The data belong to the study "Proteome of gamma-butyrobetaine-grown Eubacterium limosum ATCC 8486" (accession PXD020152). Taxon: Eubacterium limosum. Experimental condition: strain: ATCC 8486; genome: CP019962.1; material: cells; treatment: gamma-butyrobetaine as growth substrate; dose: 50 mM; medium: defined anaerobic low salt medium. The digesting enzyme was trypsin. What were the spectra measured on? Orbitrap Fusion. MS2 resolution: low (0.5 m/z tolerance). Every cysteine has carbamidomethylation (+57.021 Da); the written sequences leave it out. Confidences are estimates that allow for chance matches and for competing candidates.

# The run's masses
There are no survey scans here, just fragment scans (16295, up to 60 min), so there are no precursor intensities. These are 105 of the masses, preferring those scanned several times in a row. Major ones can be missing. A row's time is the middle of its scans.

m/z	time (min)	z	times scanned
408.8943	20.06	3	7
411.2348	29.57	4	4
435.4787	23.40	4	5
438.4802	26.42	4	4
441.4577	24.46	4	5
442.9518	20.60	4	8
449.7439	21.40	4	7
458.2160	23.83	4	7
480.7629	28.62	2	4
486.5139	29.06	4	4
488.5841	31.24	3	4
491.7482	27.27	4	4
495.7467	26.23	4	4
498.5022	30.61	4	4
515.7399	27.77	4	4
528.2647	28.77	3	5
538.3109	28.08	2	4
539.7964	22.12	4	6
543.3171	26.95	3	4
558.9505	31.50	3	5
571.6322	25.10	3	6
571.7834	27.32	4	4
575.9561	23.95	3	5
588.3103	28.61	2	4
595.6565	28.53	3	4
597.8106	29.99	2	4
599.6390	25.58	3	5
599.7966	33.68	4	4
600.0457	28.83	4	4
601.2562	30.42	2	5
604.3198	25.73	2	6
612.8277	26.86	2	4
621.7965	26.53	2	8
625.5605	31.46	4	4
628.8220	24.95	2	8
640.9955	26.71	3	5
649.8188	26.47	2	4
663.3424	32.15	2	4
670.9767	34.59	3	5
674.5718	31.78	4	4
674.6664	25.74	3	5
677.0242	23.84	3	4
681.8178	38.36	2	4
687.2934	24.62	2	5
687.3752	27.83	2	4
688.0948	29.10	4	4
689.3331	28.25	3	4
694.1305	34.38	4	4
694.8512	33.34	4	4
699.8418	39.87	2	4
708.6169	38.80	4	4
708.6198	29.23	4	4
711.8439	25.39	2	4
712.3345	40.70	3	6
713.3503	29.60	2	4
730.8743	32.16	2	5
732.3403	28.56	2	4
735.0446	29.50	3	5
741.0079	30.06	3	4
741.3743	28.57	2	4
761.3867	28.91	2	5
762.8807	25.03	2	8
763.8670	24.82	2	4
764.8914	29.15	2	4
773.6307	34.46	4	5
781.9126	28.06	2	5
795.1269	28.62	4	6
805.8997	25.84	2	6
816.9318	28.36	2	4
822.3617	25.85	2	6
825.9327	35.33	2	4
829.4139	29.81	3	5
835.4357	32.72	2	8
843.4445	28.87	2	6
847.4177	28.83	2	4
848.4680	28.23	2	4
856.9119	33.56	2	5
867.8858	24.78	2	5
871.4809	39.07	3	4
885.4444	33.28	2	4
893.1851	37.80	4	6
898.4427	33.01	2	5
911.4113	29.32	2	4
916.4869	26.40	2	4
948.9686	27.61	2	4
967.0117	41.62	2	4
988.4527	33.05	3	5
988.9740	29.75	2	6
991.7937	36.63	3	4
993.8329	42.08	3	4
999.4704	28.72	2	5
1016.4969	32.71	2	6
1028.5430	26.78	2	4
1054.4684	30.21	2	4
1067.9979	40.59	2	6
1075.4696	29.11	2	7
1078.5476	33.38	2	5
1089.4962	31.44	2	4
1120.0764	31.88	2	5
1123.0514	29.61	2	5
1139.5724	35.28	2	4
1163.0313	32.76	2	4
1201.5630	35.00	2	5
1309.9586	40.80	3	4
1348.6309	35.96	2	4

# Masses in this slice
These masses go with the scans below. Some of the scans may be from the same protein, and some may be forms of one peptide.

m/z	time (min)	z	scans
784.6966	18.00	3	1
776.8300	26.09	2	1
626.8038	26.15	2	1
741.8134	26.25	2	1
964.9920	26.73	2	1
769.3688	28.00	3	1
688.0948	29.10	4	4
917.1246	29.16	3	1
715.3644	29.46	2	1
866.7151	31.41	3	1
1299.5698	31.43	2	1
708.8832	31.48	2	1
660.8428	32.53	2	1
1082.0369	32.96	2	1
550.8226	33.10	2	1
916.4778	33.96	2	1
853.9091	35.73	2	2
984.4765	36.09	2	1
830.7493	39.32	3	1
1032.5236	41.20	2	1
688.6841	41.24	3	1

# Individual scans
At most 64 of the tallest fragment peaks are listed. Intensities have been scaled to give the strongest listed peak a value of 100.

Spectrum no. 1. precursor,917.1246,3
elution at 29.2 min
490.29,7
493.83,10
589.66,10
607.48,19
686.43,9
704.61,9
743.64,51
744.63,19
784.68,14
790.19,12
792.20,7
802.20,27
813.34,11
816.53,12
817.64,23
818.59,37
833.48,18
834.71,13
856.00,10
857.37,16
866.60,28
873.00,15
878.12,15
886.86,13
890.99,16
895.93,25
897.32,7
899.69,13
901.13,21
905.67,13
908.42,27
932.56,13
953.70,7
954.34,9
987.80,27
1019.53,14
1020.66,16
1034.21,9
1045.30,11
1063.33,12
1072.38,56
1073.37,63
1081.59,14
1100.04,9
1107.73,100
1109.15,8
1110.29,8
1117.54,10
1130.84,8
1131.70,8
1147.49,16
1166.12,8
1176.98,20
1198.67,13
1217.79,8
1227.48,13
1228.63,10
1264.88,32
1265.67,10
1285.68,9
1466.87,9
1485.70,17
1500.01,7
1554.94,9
Proposed sequence: IALTHAGISVGEDGGSHQSVEDVALMR
Chance of being right: 0.99
Protein: Transketolase (B2M23_06035, A0AAC9W2G8)
Interpreted peaks: {"490.29": "y4", "607.48": "b6", "686.43": "y6-H2O or y12^2+", "704.61": "y6", "743.64": "y14^2+", "784.68": "y23^3+", "792.20": "y15-H2O^2+", "802.20": "b17^2+", "816.53": "y7-NH3", "833.48": "y7", "856.00": "y25^3+", "932.56": "y8", "1019.53": "y9", "1020.66": "b11", "1072.38": "y21^2+", "1107.73": "y22^2+", "1130.84": "b23^2+", "1131.70": "b12-H2O", "1147.49": "y10", "1166.12": "b24^2+", "1217.79": "y24-H2O^2+", "1264.88": "b13", "1485.70": "y14"}

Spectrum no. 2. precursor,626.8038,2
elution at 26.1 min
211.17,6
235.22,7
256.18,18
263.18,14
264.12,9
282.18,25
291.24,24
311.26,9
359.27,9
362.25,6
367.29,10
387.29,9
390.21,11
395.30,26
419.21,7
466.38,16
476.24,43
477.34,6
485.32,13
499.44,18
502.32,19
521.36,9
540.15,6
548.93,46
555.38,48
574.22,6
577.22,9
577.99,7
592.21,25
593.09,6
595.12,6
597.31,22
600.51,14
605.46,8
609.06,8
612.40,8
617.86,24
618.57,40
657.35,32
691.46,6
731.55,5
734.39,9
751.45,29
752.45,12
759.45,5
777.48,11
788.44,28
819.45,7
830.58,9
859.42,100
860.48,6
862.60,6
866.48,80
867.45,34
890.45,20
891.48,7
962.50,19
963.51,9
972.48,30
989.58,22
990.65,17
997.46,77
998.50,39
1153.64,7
Proposed sequence: VGVMDQFGQSGK
Chance of being right: 0.99
Protein: Transketolase (B2M23_06035, A0AAC9W2G8)
Interpreted peaks: {"256.18": "b3", "291.24": "y3", "359.27": "a4", "367.29": "y7-H2O^2+", "387.29": "b4", "419.21": "y4", "476.24": "y5", "477.34": "y5 13C", "499.44": "y9^2+", "502.32": "b5", "548.93": "y10^2+", "605.46": "y6-H2O", "612.40": "b6-H2O", "617.86": "precursor-H2O^2+", "734.39": "y7-NH3", "751.45": "y7", "752.45": "y7 13C", "759.45": "b7-H2O", "777.48": "b7", "866.48": "y8", "867.45": "y8 13C", "962.50": "b9", "963.51": "b9 13C", "997.46": "y9", "998.50": "y9 13C", "1153.64": "y11"}

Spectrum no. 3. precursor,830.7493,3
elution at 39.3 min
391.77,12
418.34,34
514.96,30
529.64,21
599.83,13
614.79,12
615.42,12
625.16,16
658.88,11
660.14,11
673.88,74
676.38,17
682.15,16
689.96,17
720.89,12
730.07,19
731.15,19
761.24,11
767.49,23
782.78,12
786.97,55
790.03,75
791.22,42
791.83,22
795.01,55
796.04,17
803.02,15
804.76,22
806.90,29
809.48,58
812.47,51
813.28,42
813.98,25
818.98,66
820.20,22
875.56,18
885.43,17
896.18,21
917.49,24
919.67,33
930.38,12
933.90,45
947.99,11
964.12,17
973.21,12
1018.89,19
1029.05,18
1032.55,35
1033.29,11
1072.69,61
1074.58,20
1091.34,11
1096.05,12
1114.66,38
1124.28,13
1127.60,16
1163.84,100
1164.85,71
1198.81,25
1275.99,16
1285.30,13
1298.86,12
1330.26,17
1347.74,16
Proposed sequence: QNTANDGDIVVAFLLENEEATVK
Chance of being right: 0.90
Protein: LexA repressor (lexA, A0AAC9QWZ5)
Interpreted peaks: {"418.34": "y4", "599.83": "b12^2+", "676.38": "y6", "720.89": "b14-H2O^2+", "730.07": "b14^2+", "919.67": "y8", "1032.55": "y9", "1072.69": "b20^2+", "1127.60": "b11", "1163.84": "b22-H2O^2+", "1198.81": "b12"}

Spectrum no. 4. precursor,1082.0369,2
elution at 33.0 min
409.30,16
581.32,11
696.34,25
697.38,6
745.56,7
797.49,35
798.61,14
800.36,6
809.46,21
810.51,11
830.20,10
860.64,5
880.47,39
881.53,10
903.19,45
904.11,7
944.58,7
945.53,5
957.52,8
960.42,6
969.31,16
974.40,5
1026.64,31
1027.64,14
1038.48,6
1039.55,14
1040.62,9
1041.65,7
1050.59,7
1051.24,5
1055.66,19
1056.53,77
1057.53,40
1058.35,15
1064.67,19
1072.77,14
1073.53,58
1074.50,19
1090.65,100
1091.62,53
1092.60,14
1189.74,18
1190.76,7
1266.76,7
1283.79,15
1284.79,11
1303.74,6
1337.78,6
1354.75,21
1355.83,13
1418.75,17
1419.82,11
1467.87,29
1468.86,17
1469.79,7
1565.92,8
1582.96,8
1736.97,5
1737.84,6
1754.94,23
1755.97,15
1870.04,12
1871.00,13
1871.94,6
Proposed sequence: LLQENFDNVPLALDTANM(+15.99)K with an M+1 precursor
Chance of being right: 0.75
Protein: Carbon monoxide dehydrogenase (acsE, A0A0U3EME7), if the peptide is right
Interpreted peaks: {"581.32": "b5-NH3", "745.56": "b6", "860.64": "b7", "957.52": "b8-NH3", "1055.66": "b9-H2O", "1056.53": "b9-NH3", "1057.53": "b9-NH3 13C", "1072.77": "precursor-H2O^2+", "1073.53": "b9", "1074.50": "b9 13C", "1266.76": "b11-NH3", "1283.79": "b11", "1284.79": "b11 13C", "1337.78": "b12-NH3", "1354.75": "b12", "1355.83": "b12 13C", "1467.87": "b13", "1468.86": "b13 13C", "1565.92": "b14-NH3", "1582.96": "b14", "1736.97": "b16-H2O", "1737.84": "b16-NH3", "1754.94": "b16", "1755.97": "b16 13C"}

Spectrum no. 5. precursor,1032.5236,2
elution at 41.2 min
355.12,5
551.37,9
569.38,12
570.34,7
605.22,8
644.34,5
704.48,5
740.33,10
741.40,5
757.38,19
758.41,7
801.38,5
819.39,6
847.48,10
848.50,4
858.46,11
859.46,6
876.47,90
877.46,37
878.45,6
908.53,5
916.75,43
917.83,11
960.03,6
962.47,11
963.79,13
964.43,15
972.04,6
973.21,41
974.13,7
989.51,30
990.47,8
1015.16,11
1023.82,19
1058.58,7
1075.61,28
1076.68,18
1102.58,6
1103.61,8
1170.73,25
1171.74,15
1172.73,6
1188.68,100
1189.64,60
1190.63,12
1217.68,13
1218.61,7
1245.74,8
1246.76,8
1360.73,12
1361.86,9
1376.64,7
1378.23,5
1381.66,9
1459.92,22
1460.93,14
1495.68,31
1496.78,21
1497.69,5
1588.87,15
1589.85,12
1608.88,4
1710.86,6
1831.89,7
Proposed sequence: IIQTLDYDLIGDVENELT
Chance of being right: 0.99
Protein: Ribosomal protein uS12 methylthiotransferase RimO (rimO, A0AAC9QWS1)
Interpreted peaks: {"355.12": "b3", "551.37": "b5-H2O", "569.38": "b5", "605.22": "y5", "704.48": "y6", "801.38": "y7-H2O", "819.39": "y7", "847.48": "b7", "848.50": "b7 13C", "858.46": "y8-H2O", "876.47": "y8", "877.46": "y8 13C", "962.47": "b8", "989.51": "y9", "990.47": "y9 13C", "1023.82": "precursor-H2O^2+", "1058.58": "b9-NH3", "1075.61": "b9", "1076.68": "b9 13C", "1102.58": "y10", "1170.73": "b10-H2O", "1171.74": "b10-H2O 13C", "1188.68": "b10", "1189.64": "b10 13C", "1217.68": "y11", "1218.61": "y11 13C", "1245.74": "b11", "1360.73": "b12", "1361.86": "b12 13C", "1459.92": "b13", "1460.93": "b13 13C", "1495.68": "y13", "1496.78": "y13 13C", "1588.87": "b14", "1589.85": "b14 13C", "1608.88": "y14", "1831.89": "b16"}

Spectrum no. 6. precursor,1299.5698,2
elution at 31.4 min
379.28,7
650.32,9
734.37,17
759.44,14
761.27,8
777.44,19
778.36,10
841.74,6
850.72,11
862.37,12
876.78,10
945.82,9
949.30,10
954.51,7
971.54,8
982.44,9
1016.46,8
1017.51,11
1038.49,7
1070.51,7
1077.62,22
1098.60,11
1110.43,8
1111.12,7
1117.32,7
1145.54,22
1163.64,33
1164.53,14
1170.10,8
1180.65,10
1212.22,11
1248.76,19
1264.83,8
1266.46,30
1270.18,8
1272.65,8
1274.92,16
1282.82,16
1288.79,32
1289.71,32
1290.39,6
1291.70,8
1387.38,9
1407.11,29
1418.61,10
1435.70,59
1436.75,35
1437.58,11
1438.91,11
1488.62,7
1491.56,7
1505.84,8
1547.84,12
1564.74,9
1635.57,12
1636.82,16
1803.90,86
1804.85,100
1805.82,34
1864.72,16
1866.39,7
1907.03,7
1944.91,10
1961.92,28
Proposed sequence: YSQEEGTPAAEFPDQVDEAVMER
Chance of being right: 0.90
Protein: Ribosomal protein uS12 methylthiotransferase RimO (rimO, A0AAC9QWS1)
Interpreted peaks: {"379.28": "b3", "734.37": "y6", "777.44": "b7-H2O", "1016.46": "b10-H2O", "1017.51": "b10-NH3", "1110.43": "y20^2+", "1145.54": "b11-H2O", "1163.64": "b11", "1164.53": "b11 13C", "1288.79": "y11", "1289.71": "y11 13C", "1290.39": "precursor-H2O^2+", "1418.61": "y12-NH3", "1435.70": "y12", "1436.75": "y12 13C", "1505.84": "b14-NH3", "1547.84": "y13-NH3", "1564.74": "y13", "1635.57": "y14", "1803.90": "y16", "1804.85": "y16 13C", "1864.72": "b17", "1944.91": "y18-NH3", "1961.92": "y18"}

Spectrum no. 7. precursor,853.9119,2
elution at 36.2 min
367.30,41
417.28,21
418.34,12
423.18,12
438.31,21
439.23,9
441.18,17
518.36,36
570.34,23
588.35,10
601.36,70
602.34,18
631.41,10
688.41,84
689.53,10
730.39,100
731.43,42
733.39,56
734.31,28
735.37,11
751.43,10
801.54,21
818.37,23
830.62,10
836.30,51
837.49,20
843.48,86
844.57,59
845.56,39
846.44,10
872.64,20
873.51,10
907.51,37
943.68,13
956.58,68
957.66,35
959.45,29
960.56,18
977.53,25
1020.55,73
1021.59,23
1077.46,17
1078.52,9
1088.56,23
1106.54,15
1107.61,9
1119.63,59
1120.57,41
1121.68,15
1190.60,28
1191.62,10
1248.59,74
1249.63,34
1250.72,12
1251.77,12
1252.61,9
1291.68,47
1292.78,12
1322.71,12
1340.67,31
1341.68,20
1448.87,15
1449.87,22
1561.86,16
Proposed sequence: EESIEYILEYAGYK
Chance of being right: 0.99
Protein: Ribosomal protein uS12 methylthiotransferase RimO (rimO, A0AAC9QWS1)
Interpreted peaks: {"367.30": "y3", "438.31": "y4", "441.18": "b4-H2O", "570.34": "b5-H2O", "588.35": "b5", "601.36": "y5", "602.34": "y5 13C", "730.39": "y6", "731.43": "y6 13C", "733.39": "b6-H2O", "734.31": "b6-H2O 13C", "751.43": "b6", "843.48": "y7", "844.57": "y7 13C", "956.58": "y8", "957.66": "y8 13C", "959.45": "b8-H2O", "960.56": "b8-H2O 13C", "977.53": "b8", "1088.56": "b9-H2O", "1106.54": "b9", "1107.61": "b9 13C", "1119.63": "y9", "1120.57": "y9 13C", "1248.59": "y10", "1249.63": "y10 13C", "1322.71": "b11-H2O", "1340.67": "b11", "1341.68": "b11 13C", "1448.87": "y12"}

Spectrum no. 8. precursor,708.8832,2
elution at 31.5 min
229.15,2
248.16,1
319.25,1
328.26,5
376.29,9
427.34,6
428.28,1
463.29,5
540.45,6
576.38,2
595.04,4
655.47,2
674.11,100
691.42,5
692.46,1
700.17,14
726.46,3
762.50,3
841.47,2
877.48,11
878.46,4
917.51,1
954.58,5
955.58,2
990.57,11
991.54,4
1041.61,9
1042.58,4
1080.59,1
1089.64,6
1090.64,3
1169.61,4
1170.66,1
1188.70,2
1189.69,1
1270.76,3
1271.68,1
Proposed sequence: DIVVLDADLSGATK
Chance of being right: 0.99
Protein: Transketolase (B2M23_06035, A0AAC9W2G8)
Interpreted peaks: {"229.15": "b2", "248.16": "y2", "319.25": "y3", "328.26": "b3", "376.29": "y4", "427.34": "b4", "428.28": "b4 13C", "463.29": "y5", "540.45": "b5", "576.38": "y6", "595.04": "y12^2+", "655.47": "b6", "691.42": "y7", "692.46": "y7 13C", "700.17": "precursor-H2O^2+", "726.46": "b7", "762.50": "y8", "841.47": "b8", "877.48": "y9", "878.46": "y9 13C", "954.58": "b9", "955.58": "b9 13C", "990.57": "y10", "991.54": "y10 13C", "1041.61": "b10", "1042.58": "b10 13C", "1080.59": "b11-H2O", "1089.64": "y11", "1090.64": "y11 13C", "1169.61": "b12", "1188.70": "y12", "1189.69": "y12 13C", "1270.76": "b13", "1271.68": "b13 13C"}

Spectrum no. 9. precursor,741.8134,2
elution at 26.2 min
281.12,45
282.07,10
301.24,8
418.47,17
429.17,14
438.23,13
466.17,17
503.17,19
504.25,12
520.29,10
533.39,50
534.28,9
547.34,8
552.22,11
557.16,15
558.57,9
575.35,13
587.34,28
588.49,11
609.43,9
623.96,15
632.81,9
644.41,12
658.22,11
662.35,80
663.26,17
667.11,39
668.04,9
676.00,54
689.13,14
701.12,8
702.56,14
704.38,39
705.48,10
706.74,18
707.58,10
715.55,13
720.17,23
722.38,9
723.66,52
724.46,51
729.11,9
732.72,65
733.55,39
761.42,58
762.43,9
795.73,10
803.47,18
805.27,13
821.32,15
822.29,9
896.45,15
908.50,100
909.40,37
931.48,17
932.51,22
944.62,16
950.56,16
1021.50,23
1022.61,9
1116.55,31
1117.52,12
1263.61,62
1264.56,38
Proposed sequence: EDGCIFVEN(+0.98)GEGR
Chance of being right: 0.98
Protein: Flavoprotein (PTZ04_13880, A0ABT5UQZ3)
Interpreted peaks: {"533.39": "y5", "534.28": "y5 13C", "547.34": "a5", "557.16": "b5-H2O", "575.35": "b5", "662.35": "y6", "663.26": "y6 13C", "704.38": "b6-H2O", "705.48": "b6-H2O 13C", "722.38": "b6", "732.72": "precursor-H2O^2+", "761.42": "y7", "762.43": "y7 13C", "803.47": "b7-H2O", "821.32": "b7", "822.29": "b7 13C", "908.50": "y8", "909.40": "y8 13C", "932.51": "b8-H2O", "950.56": "b8", "1021.50": "y9", "1022.61": "y9 13C"}

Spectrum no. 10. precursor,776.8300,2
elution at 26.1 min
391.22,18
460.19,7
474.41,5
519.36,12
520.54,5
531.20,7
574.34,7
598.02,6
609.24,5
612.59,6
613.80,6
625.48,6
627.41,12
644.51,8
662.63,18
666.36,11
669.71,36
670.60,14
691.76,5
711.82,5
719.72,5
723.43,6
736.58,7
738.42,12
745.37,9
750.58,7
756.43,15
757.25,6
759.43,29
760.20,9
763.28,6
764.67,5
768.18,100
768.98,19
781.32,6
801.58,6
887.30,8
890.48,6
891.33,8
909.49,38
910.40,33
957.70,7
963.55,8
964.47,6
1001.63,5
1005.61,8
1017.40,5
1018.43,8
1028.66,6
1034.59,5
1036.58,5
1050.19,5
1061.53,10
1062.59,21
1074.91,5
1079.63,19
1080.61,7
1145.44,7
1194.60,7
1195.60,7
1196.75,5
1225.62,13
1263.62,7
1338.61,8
Proposed sequence: DNEDGLENFQTDR
Chance of being right: 0.99
Protein: LexA repressor (lexA, A0AAC9QWZ5)
Interpreted peaks: {"391.22": "y3", "519.36": "y4", "520.54": "y4 13C", "531.20": "b5", "598.02": "y10^2+", "662.63": "y11^2+", "666.36": "y5", "745.37": "a7", "756.43": "b7-NH3", "757.25": "b7-NH3 13C", "768.18": "precursor-H2O^2+", "887.30": "b8", "909.49": "y7", "1005.61": "y8-NH3", "1017.40": "b9-NH3", "1034.59": "b9", "1061.53": "y9-H2O", "1062.59": "y9-NH3", "1079.63": "y9", "1080.61": "y9 13C", "1145.44": "b10-NH3", "1194.60": "y10", "1263.62": "b11"}

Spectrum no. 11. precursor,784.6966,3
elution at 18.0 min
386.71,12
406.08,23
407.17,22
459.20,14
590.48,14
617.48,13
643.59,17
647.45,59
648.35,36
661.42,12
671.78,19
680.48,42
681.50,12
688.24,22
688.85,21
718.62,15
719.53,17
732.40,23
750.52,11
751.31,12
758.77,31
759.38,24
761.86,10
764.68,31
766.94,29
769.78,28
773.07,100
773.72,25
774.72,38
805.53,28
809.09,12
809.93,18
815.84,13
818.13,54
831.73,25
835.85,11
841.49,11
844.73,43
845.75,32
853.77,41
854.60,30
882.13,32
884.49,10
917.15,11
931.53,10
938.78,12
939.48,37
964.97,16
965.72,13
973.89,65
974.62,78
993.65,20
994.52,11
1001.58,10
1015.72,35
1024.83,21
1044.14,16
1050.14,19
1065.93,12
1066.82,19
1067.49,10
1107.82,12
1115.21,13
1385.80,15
Proposed sequence: HFNAGIAECDLMGMSAGLATTGK
Chance of being right: 0.90
Protein: Transketolase (B2M23_06035, A0AAC9W2G8)
Interpreted peaks: {"590.48": "y6", "647.45": "y7", "680.48": "b12^2+", "718.62": "y8", "774.72": "b14^2+", "805.53": "y9", "809.09": "b15-H2O^2+", "818.13": "b15^2+", "853.77": "b16^2+", "882.13": "b17^2+", "938.78": "b18^2+", "964.97": "b19-H2O^2+", "973.89": "b19^2+", "993.65": "y11", "994.52": "y11 13C", "1015.72": "b20-H2O^2+", "1024.83": "b20^2+"}

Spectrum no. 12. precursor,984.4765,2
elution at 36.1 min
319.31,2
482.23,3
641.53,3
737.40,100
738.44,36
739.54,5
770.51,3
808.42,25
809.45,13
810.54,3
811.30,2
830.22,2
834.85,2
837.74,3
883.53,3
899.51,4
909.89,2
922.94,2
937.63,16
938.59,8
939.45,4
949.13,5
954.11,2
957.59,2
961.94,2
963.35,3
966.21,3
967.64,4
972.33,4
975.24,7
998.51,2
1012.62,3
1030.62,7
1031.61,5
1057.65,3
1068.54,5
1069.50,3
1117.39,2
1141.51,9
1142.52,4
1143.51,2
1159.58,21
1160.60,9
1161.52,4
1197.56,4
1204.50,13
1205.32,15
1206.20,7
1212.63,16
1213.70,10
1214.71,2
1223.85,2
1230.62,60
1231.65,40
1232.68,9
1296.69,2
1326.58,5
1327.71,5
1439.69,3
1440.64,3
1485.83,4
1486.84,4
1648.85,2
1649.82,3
Proposed sequence: SLDVLIEEMEAPGTYSGR with an M+1 precursor
Chance of being right: 0.99
Protein: Ribosomal protein uS12 methylthiotransferase RimO (rimO, A0AAC9QWS1)
Interpreted peaks: {"319.31": "y3", "482.23": "y4", "641.53": "b6", "737.40": "y7", "738.44": "y7 13C", "770.51": "b7", "808.42": "y8", "809.45": "y8 13C", "899.51": "b8", "937.63": "y9", "938.59": "y9 13C", "1012.62": "b9-H2O", "1030.62": "b9", "1031.61": "b9 13C", "1068.54": "y10", "1069.50": "y10 13C", "1141.51": "b10-H2O", "1142.52": "b10-H2O 13C", "1159.58": "b10", "1160.60": "b10 13C", "1197.56": "y11", "1212.63": "b11-H2O", "1213.70": "b11-H2O 13C", "1230.62": "b11", "1231.65": "b11 13C", "1326.58": "y12", "1327.71": "b12", "1439.69": "y13", "1440.64": "y13 13C", "1485.83": "b14", "1486.84": "b14 13C", "1648.85": "b15", "1649.82": "b15 13C"}

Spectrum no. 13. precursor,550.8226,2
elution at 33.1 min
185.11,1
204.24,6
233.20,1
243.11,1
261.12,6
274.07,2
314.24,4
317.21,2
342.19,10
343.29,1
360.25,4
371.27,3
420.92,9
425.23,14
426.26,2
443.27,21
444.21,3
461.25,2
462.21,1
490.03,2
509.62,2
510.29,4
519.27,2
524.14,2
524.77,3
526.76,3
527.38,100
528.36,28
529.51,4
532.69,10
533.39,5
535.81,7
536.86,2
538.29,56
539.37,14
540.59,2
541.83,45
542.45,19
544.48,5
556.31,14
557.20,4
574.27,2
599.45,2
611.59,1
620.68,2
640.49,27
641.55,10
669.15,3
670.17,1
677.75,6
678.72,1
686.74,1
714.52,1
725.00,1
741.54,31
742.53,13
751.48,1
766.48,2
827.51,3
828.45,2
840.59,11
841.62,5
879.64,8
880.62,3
Proposed sequence: EMVTLPLLGK
Chance of being right: 0.99
Protein: LexA repressor (lexA, A0AAC9QWZ5)
Interpreted peaks: {"204.24": "y2", "261.12": "b2", "342.19": "b3-H2O", "360.25": "b3", "371.27": "y7^2+", "420.92": "y8^2+", "443.27": "b4-H2O", "510.29": "y5-NH3", "527.38": "y5", "528.36": "y5 13C", "541.83": "precursor-H2O^2+", "556.31": "b5-H2O", "557.20": "b5-H2O 13C", "574.27": "b5", "640.49": "y6", "641.55": "y6 13C", "741.54": "y7", "742.53": "y7 13C", "840.59": "y8", "841.62": "y8 13C", "879.64": "b8-H2O", "880.62": "b8-H2O 13C"}

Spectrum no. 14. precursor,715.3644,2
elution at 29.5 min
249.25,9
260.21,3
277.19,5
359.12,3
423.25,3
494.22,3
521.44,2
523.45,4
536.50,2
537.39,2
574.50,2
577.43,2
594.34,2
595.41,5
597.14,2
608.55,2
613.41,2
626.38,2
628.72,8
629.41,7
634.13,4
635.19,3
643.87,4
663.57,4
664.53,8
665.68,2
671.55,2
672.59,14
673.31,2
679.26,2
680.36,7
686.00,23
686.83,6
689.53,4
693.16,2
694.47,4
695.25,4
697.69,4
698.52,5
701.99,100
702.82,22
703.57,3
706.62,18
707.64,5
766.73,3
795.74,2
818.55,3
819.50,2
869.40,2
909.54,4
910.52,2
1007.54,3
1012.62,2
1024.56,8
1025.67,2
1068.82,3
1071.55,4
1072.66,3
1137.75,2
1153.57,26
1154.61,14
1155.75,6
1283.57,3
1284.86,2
Proposed sequence: YIEDNTVTAYLK
Chance of being right: 0.99
Protein: Ribosomal protein uS12 methylthiotransferase RimO (rimO, A0AAC9QWS1)
Interpreted peaks: {"249.25": "a2", "260.21": "y2", "277.19": "b2", "423.25": "y3", "494.22": "y4", "595.41": "y5", "694.47": "y6", "706.62": "precursor-H2O^2+", "909.54": "y8", "910.52": "y8 13C", "1024.56": "y9", "1025.67": "y9 13C", "1153.57": "y10", "1154.61": "y10 13C", "1283.57": "b11"}

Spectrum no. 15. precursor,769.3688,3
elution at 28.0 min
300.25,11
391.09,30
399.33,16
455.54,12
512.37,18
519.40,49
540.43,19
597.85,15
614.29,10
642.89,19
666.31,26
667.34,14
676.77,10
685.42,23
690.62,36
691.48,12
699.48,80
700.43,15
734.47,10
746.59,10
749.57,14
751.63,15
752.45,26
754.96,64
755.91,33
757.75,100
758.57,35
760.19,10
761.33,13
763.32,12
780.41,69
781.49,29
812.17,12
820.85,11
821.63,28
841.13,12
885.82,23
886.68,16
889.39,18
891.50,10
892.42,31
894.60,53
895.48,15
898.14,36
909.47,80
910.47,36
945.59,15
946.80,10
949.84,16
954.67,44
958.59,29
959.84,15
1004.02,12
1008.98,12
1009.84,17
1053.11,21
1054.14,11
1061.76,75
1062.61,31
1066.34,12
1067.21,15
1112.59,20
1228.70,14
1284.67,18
Against scan 10, the neutral mass is about 753.44 Da heavier. The peaks in common include that scan's y3, y4, y5, y7 and y10^2+. Moved by the same mass: that scan's b5 to 1284.67 (b12 here).
Proposed sequence: AIDVINKDNEDGLENFQTDR
Chance of being right: 0.99
Protein: LexA repressor (lexA, A0AAC9QWZ5)
Interpreted peaks: {"300.25": "b3", "391.09": "y3", "399.33": "b4", "455.54": "y7^2+", "512.37": "b5", "519.40": "y4", "540.43": "y9^2+", "597.85": "y10^2+", "614.29": "b11^2+", "642.89": "b12^2+", "666.31": "y5", "667.34": "y5 13C", "690.62": "b13-H2O^2+", "699.48": "b13^2+", "754.96": "b14-H2O^2+", "780.41": "y6", "781.49": "y6 13C", "812.17": "b15-H2O^2+", "820.85": "b15^2+", "841.13": "y14^2+", "891.50": "y7-H2O", "894.60": "b16^2+", "898.14": "y15^2+", "909.47": "y7", "910.47": "y7 13C", "954.67": "y16^2+", "958.59": "b17^2+", "1004.02": "y17^2+", "1008.98": "b18^2+", "1061.76": "y18^2+", "1112.59": "b10", "1284.67": "b12"}

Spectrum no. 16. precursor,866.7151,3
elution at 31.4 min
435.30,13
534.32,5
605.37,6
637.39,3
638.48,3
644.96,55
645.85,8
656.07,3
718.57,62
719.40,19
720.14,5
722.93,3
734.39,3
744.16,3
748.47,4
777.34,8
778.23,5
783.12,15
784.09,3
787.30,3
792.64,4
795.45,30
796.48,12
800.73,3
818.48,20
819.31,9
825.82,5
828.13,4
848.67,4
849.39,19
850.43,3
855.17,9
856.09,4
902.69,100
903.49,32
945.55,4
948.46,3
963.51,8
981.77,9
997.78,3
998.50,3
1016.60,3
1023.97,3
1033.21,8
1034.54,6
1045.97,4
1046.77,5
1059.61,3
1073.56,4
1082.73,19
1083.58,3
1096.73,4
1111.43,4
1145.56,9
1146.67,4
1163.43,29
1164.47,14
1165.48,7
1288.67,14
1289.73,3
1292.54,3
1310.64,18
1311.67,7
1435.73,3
Same neutral mass as scan 6, at another charge and at about the same time. The peaks in common include that scan's b11, y6, y11 and y12.
Proposed sequence: YSQEEGTPAAEFPDQVDEAVMER
Chance of being right: 0.99
Protein: Ribosomal protein uS12 methylthiotransferase RimO (rimO, A0AAC9QWS1)
Interpreted peaks: {"435.30": "y3", "534.32": "y4", "605.37": "y5", "637.39": "b5", "644.96": "y11^2+", "718.57": "y12^2+", "734.39": "y6", "777.34": "b7-H2O", "778.23": "b7-H2O 13C", "783.12": "y13^2+", "795.45": "b7", "796.48": "b7 13C", "818.48": "y14^2+", "849.39": "y7", "850.43": "y7 13C", "902.69": "y16^2+", "945.55": "b9-H2O", "948.46": "y8", "963.51": "b9", "981.77": "y18^2+", "1016.60": "b10-H2O", "1023.97": "b19-H2O^2+", "1033.21": "b19^2+", "1034.54": "b10", "1045.97": "y19^2+", "1059.61": "y9-NH3", "1073.56": "b20-H2O^2+", "1082.73": "b20^2+", "1145.56": "b11-H2O", "1146.67": "b11-H2O 13C", "1163.43": "b11", "1164.47": "b11 13C", "1288.67": "y11", "1289.73": "y11 13C", "1310.64": "b12", "1311.67": "b12 13C", "1435.73": "y12"}

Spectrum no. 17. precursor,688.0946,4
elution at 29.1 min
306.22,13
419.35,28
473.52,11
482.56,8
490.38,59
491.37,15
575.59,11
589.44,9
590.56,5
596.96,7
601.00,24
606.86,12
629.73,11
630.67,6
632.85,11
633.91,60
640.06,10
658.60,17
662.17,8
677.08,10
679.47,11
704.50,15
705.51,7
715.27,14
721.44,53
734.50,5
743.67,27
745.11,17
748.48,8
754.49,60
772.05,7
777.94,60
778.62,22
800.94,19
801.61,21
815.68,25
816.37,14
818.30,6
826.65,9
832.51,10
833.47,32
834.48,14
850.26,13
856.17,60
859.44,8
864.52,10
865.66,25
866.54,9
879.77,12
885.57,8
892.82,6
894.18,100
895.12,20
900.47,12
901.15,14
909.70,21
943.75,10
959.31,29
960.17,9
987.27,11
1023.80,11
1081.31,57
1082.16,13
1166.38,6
Same neutral mass as scan 1, in a different charge state and at about the same time. Shared peaks include scan 1's b24^2+, y4, y6, y7, y14^2+ and y25^3+.
Proposed sequence: IALTHAGISVGEDGGSHQSVEDVALMR
Chance of being right: 0.99
Protein: Transketolase (B2M23_06035, A0AAC9W2G8)
Interpreted peaks: {"306.22": "y2", "419.35": "y3", "482.56": "b10^2+", "490.38": "y4", "491.37": "y4 13C", "575.59": "b12^2+", "589.44": "y5", "629.73": "y18^3+", "632.85": "b13^2+", "640.06": "b20^3+", "704.50": "y6", "705.51": "y6 13C", "721.44": "b22^3+", "734.50": "y14-H2O^2+", "743.67": "y14^2+", "754.49": "b23^3+", "777.94": "b24^3+", "800.94": "y15^2+", "818.30": "y24^3+", "833.47": "y7", "834.48": "y7 13C", "856.17": "y25^3+", "864.52": "b9", "865.66": "y16^2+", "879.77": "y26^3+", "894.18": "y17^2+", "909.70": "b19^2+", "943.75": "y18^2+", "959.31": "b20^2+", "987.27": "y19^2+", "1023.80": "b21^2+", "1081.31": "b22^2+", "1166.38": "b24^2+"}

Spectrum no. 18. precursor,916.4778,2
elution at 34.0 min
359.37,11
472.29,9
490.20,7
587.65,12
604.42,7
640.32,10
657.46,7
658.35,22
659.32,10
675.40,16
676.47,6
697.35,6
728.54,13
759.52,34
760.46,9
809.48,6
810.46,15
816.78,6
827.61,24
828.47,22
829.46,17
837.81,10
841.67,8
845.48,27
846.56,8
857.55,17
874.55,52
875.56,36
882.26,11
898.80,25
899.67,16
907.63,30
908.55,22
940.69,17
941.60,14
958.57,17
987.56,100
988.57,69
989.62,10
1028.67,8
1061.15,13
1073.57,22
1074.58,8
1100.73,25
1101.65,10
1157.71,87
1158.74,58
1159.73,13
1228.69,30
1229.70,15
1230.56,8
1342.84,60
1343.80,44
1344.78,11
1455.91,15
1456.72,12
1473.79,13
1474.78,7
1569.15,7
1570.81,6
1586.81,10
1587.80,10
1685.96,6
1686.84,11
Proposed sequence: GTSMINAGILDGDDIIVK
Chance of being right: 0.99
Protein: LexA repressor (lexA, A0AAC9QWZ5)
Interpreted peaks: {"359.37": "y3", "472.29": "b5-H2O", "490.20": "b5", "604.42": "b6", "657.46": "b7-H2O", "658.35": "b7-NH3", "659.32": "b7-NH3 13C", "675.40": "b7", "676.47": "b7 13C", "728.54": "y14^2+", "759.52": "y7", "760.46": "y7 13C", "837.81": "y16^2+", "845.48": "b9", "846.56": "b9 13C", "857.55": "y8-NH3", "874.55": "y8", "875.56": "y8 13C", "907.63": "precursor-H2O^2+", "958.57": "b10", "987.56": "y9", "988.57": "y9 13C", "1073.57": "b11", "1074.58": "b11 13C", "1100.73": "y10", "1101.65": "y10 13C", "1157.71": "y11", "1158.74": "y11 13C", "1228.69": "y12", "1229.70": "y12 13C", "1342.84": "y13", "1343.80": "y13 13C", "1455.91": "y14", "1473.79": "b15", "1474.78": "b15 13C", "1586.81": "b16 or y15", "1685.96": "b17"}

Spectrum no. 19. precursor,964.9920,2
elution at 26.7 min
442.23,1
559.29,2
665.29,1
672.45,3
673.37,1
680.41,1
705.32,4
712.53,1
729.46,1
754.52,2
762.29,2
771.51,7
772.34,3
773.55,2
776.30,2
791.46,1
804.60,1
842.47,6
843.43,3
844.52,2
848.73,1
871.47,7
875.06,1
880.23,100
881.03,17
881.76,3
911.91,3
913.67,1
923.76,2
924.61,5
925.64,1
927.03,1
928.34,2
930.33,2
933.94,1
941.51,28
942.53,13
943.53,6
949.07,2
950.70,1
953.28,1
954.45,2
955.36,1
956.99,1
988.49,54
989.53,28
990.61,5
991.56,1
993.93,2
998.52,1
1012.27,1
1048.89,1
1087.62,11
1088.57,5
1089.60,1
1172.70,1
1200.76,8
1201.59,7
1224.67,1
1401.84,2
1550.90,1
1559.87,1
Proposed sequence: AVPNM(+15.99)TVLVPADATETQR
Chance of being right: 0.90
Protein: Transketolase (B2M23_06035, A0AAC9W2G8)
Interpreted peaks: {"705.32": "y6", "842.47": "b8", "843.43": "b8 13C", "880.23": "y16^2+", "924.61": "b9-NH3", "925.64": "b9-NH3 13C", "941.51": "b9", "942.53": "b9 13C", "988.49": "y9", "989.53": "y9 13C", "1087.62": "y10", "1088.57": "y10 13C", "1200.76": "y11", "1201.59": "y11 13C", "1224.67": "b12"}

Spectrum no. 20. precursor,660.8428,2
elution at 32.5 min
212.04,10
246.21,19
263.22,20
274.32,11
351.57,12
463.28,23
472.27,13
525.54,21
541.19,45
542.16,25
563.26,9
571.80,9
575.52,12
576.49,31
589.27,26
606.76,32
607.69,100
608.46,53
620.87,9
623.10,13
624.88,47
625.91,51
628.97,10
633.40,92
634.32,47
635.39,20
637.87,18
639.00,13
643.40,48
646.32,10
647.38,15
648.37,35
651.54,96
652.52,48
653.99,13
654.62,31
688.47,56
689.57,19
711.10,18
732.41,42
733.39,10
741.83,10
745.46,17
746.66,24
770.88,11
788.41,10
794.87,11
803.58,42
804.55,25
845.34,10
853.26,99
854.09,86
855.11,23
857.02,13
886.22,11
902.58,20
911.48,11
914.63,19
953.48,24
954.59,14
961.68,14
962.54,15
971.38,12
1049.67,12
Proposed sequence: GDVFGIVGLN(+0.98)GSGK
Chance of being right: 0.85
Protein: Teichoic acid ABC transporter ATP-binding protein (B2M23_07240, A0AAC9QZ02)
Interpreted peaks: {"463.28": "y5", "525.54": "y11^2+", "576.49": "y6", "589.27": "b6", "633.40": "y7", "634.32": "y7 13C", "688.47": "b7", "689.57": "b7 13C", "732.41": "y8", "733.39": "y8 13C", "745.46": "b8", "902.58": "y10", "1049.67": "y11"}

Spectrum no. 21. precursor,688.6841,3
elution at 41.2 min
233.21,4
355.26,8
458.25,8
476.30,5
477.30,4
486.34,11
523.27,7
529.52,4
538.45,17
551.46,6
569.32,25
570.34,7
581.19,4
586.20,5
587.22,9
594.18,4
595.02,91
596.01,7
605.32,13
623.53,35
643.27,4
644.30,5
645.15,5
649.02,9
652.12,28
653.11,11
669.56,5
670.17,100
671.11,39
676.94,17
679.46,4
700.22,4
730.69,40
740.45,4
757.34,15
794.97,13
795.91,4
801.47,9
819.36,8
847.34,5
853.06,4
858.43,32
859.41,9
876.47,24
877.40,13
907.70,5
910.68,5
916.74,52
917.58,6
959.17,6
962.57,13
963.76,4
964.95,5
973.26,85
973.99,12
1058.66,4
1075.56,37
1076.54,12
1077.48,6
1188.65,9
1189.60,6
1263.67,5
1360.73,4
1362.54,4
Same neutral mass as scan 5, at another charge and at about the same time. Recurring here: that scan's b7, b8, b9, b10, b12, y5, y7 and y8.
Proposed sequence: IIQTLDYDLIGDVENELT
Chance of being right: 0.99
Protein: Ribosomal protein uS12 methylthiotransferase RimO (rimO, A0AAC9QWS1)
Interpreted peaks: {"233.21": "y2", "355.26": "b3", "458.25": "y4-H2O", "476.30": "y4", "538.45": "b9^2+", "551.46": "b5-H2O", "569.32": "b5", "570.34": "b5 13C", "587.22": "y5-H2O", "595.02": "b10^2+", "605.32": "y5", "623.53": "b11^2+", "730.69": "b13^2+", "794.97": "b14^2+", "801.47": "y7-H2O", "819.36": "y7", "847.34": "b7", "858.43": "y8-H2O", "876.47": "y8", "877.40": "y8 13C", "916.74": "b16^2+", "962.57": "b8", "963.76": "b8 13C", "973.26": "b17^2+", "1075.56": "b9", "1076.54": "b9 13C", "1188.65": "b10", "1189.60": "b10 13C", "1360.73": "b12"}

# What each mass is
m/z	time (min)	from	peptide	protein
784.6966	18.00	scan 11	HFNAGIAECDLMGMSAGLATTGK	Transketolase (A0AAC9W2G8)
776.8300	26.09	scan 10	DNEDGLENFQTDR	lexA
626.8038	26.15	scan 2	VGVMDQFGQSGK	Transketolase (A0AAC9W2G8)
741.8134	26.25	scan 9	EDGCIFVEN(+0.98)GEGR	Flavoprotein (A0ABT5UQZ3)
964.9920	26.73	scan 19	AVPNM(+15.99)TVLVPADATETQR	Transketolase (A0AAC9W2G8)
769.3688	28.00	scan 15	AIDVINKDNEDGLENFQTDR	lexA
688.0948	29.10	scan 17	IALTHAGISVGEDGGSHQSVEDVALMR	Transketolase (A0AAC9W2G8)
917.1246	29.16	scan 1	IALTHAGISVGEDGGSHQSVEDVALMR	Transketolase (A0AAC9W2G8)
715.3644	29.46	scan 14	YIEDNTVTAYLK	rimO
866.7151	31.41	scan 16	YSQEEGTPAAEFPDQVDEAVMER	rimO
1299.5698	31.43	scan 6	YSQEEGTPAAEFPDQVDEAVMER	rimO
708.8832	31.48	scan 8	DIVVLDADLSGATK	Transketolase (A0AAC9W2G8)
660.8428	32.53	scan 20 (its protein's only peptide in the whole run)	GDVFGIVGLN(+0.98)GSGK	Teichoic acid ABC transporter ATP-binding protein (A0AAC9QZ02) (rests on one peptide)
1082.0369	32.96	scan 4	LLQENFDNVPLALDTANM(+15.99)K with an M+1 precursor (uncertain)	acsE, if the peptide is right
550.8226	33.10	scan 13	EMVTLPLLGK	lexA
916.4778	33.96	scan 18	GTSMINAGILDGDDIIVK	lexA
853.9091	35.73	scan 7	EESIEYILEYAGYK	rimO
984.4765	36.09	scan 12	SLDVLIEEMEAPGTYSGR with an M+1 precursor	rimO
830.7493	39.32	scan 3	QNTANDGDIVVAFLLENEEATVK	lexA
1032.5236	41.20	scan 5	IIQTLDYDLIGDVENELT	rimO
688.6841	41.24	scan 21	IIQTLDYDLIGDVENELT	rimO

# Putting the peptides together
- Scans 1, 2, 8, 11, 17 and 19: 5 peptides of Transketolase (B2M23_06035, A0AAC9W2G8). These scans cover residues 23-36, 48-70, 102-146 and 274-285 of its 313 residues.
- Scans 3, 10, 13, 15 and 18: 5 peptides of LexA repressor (lexA, A0AAC9QWZ5). These scans cover residues 66-95, 131-148 and 150-172 of its 213 residues.
- Scans 5, 6, 7, 12, 14, 16 and 21: 5 peptides of Ribosomal protein uS12 methylthiotransferase RimO (rimO, A0AAC9QWS1). These scans cover residues 55-68, 140-151, 335-357, 381-398 and 429-446 of its 446 residues.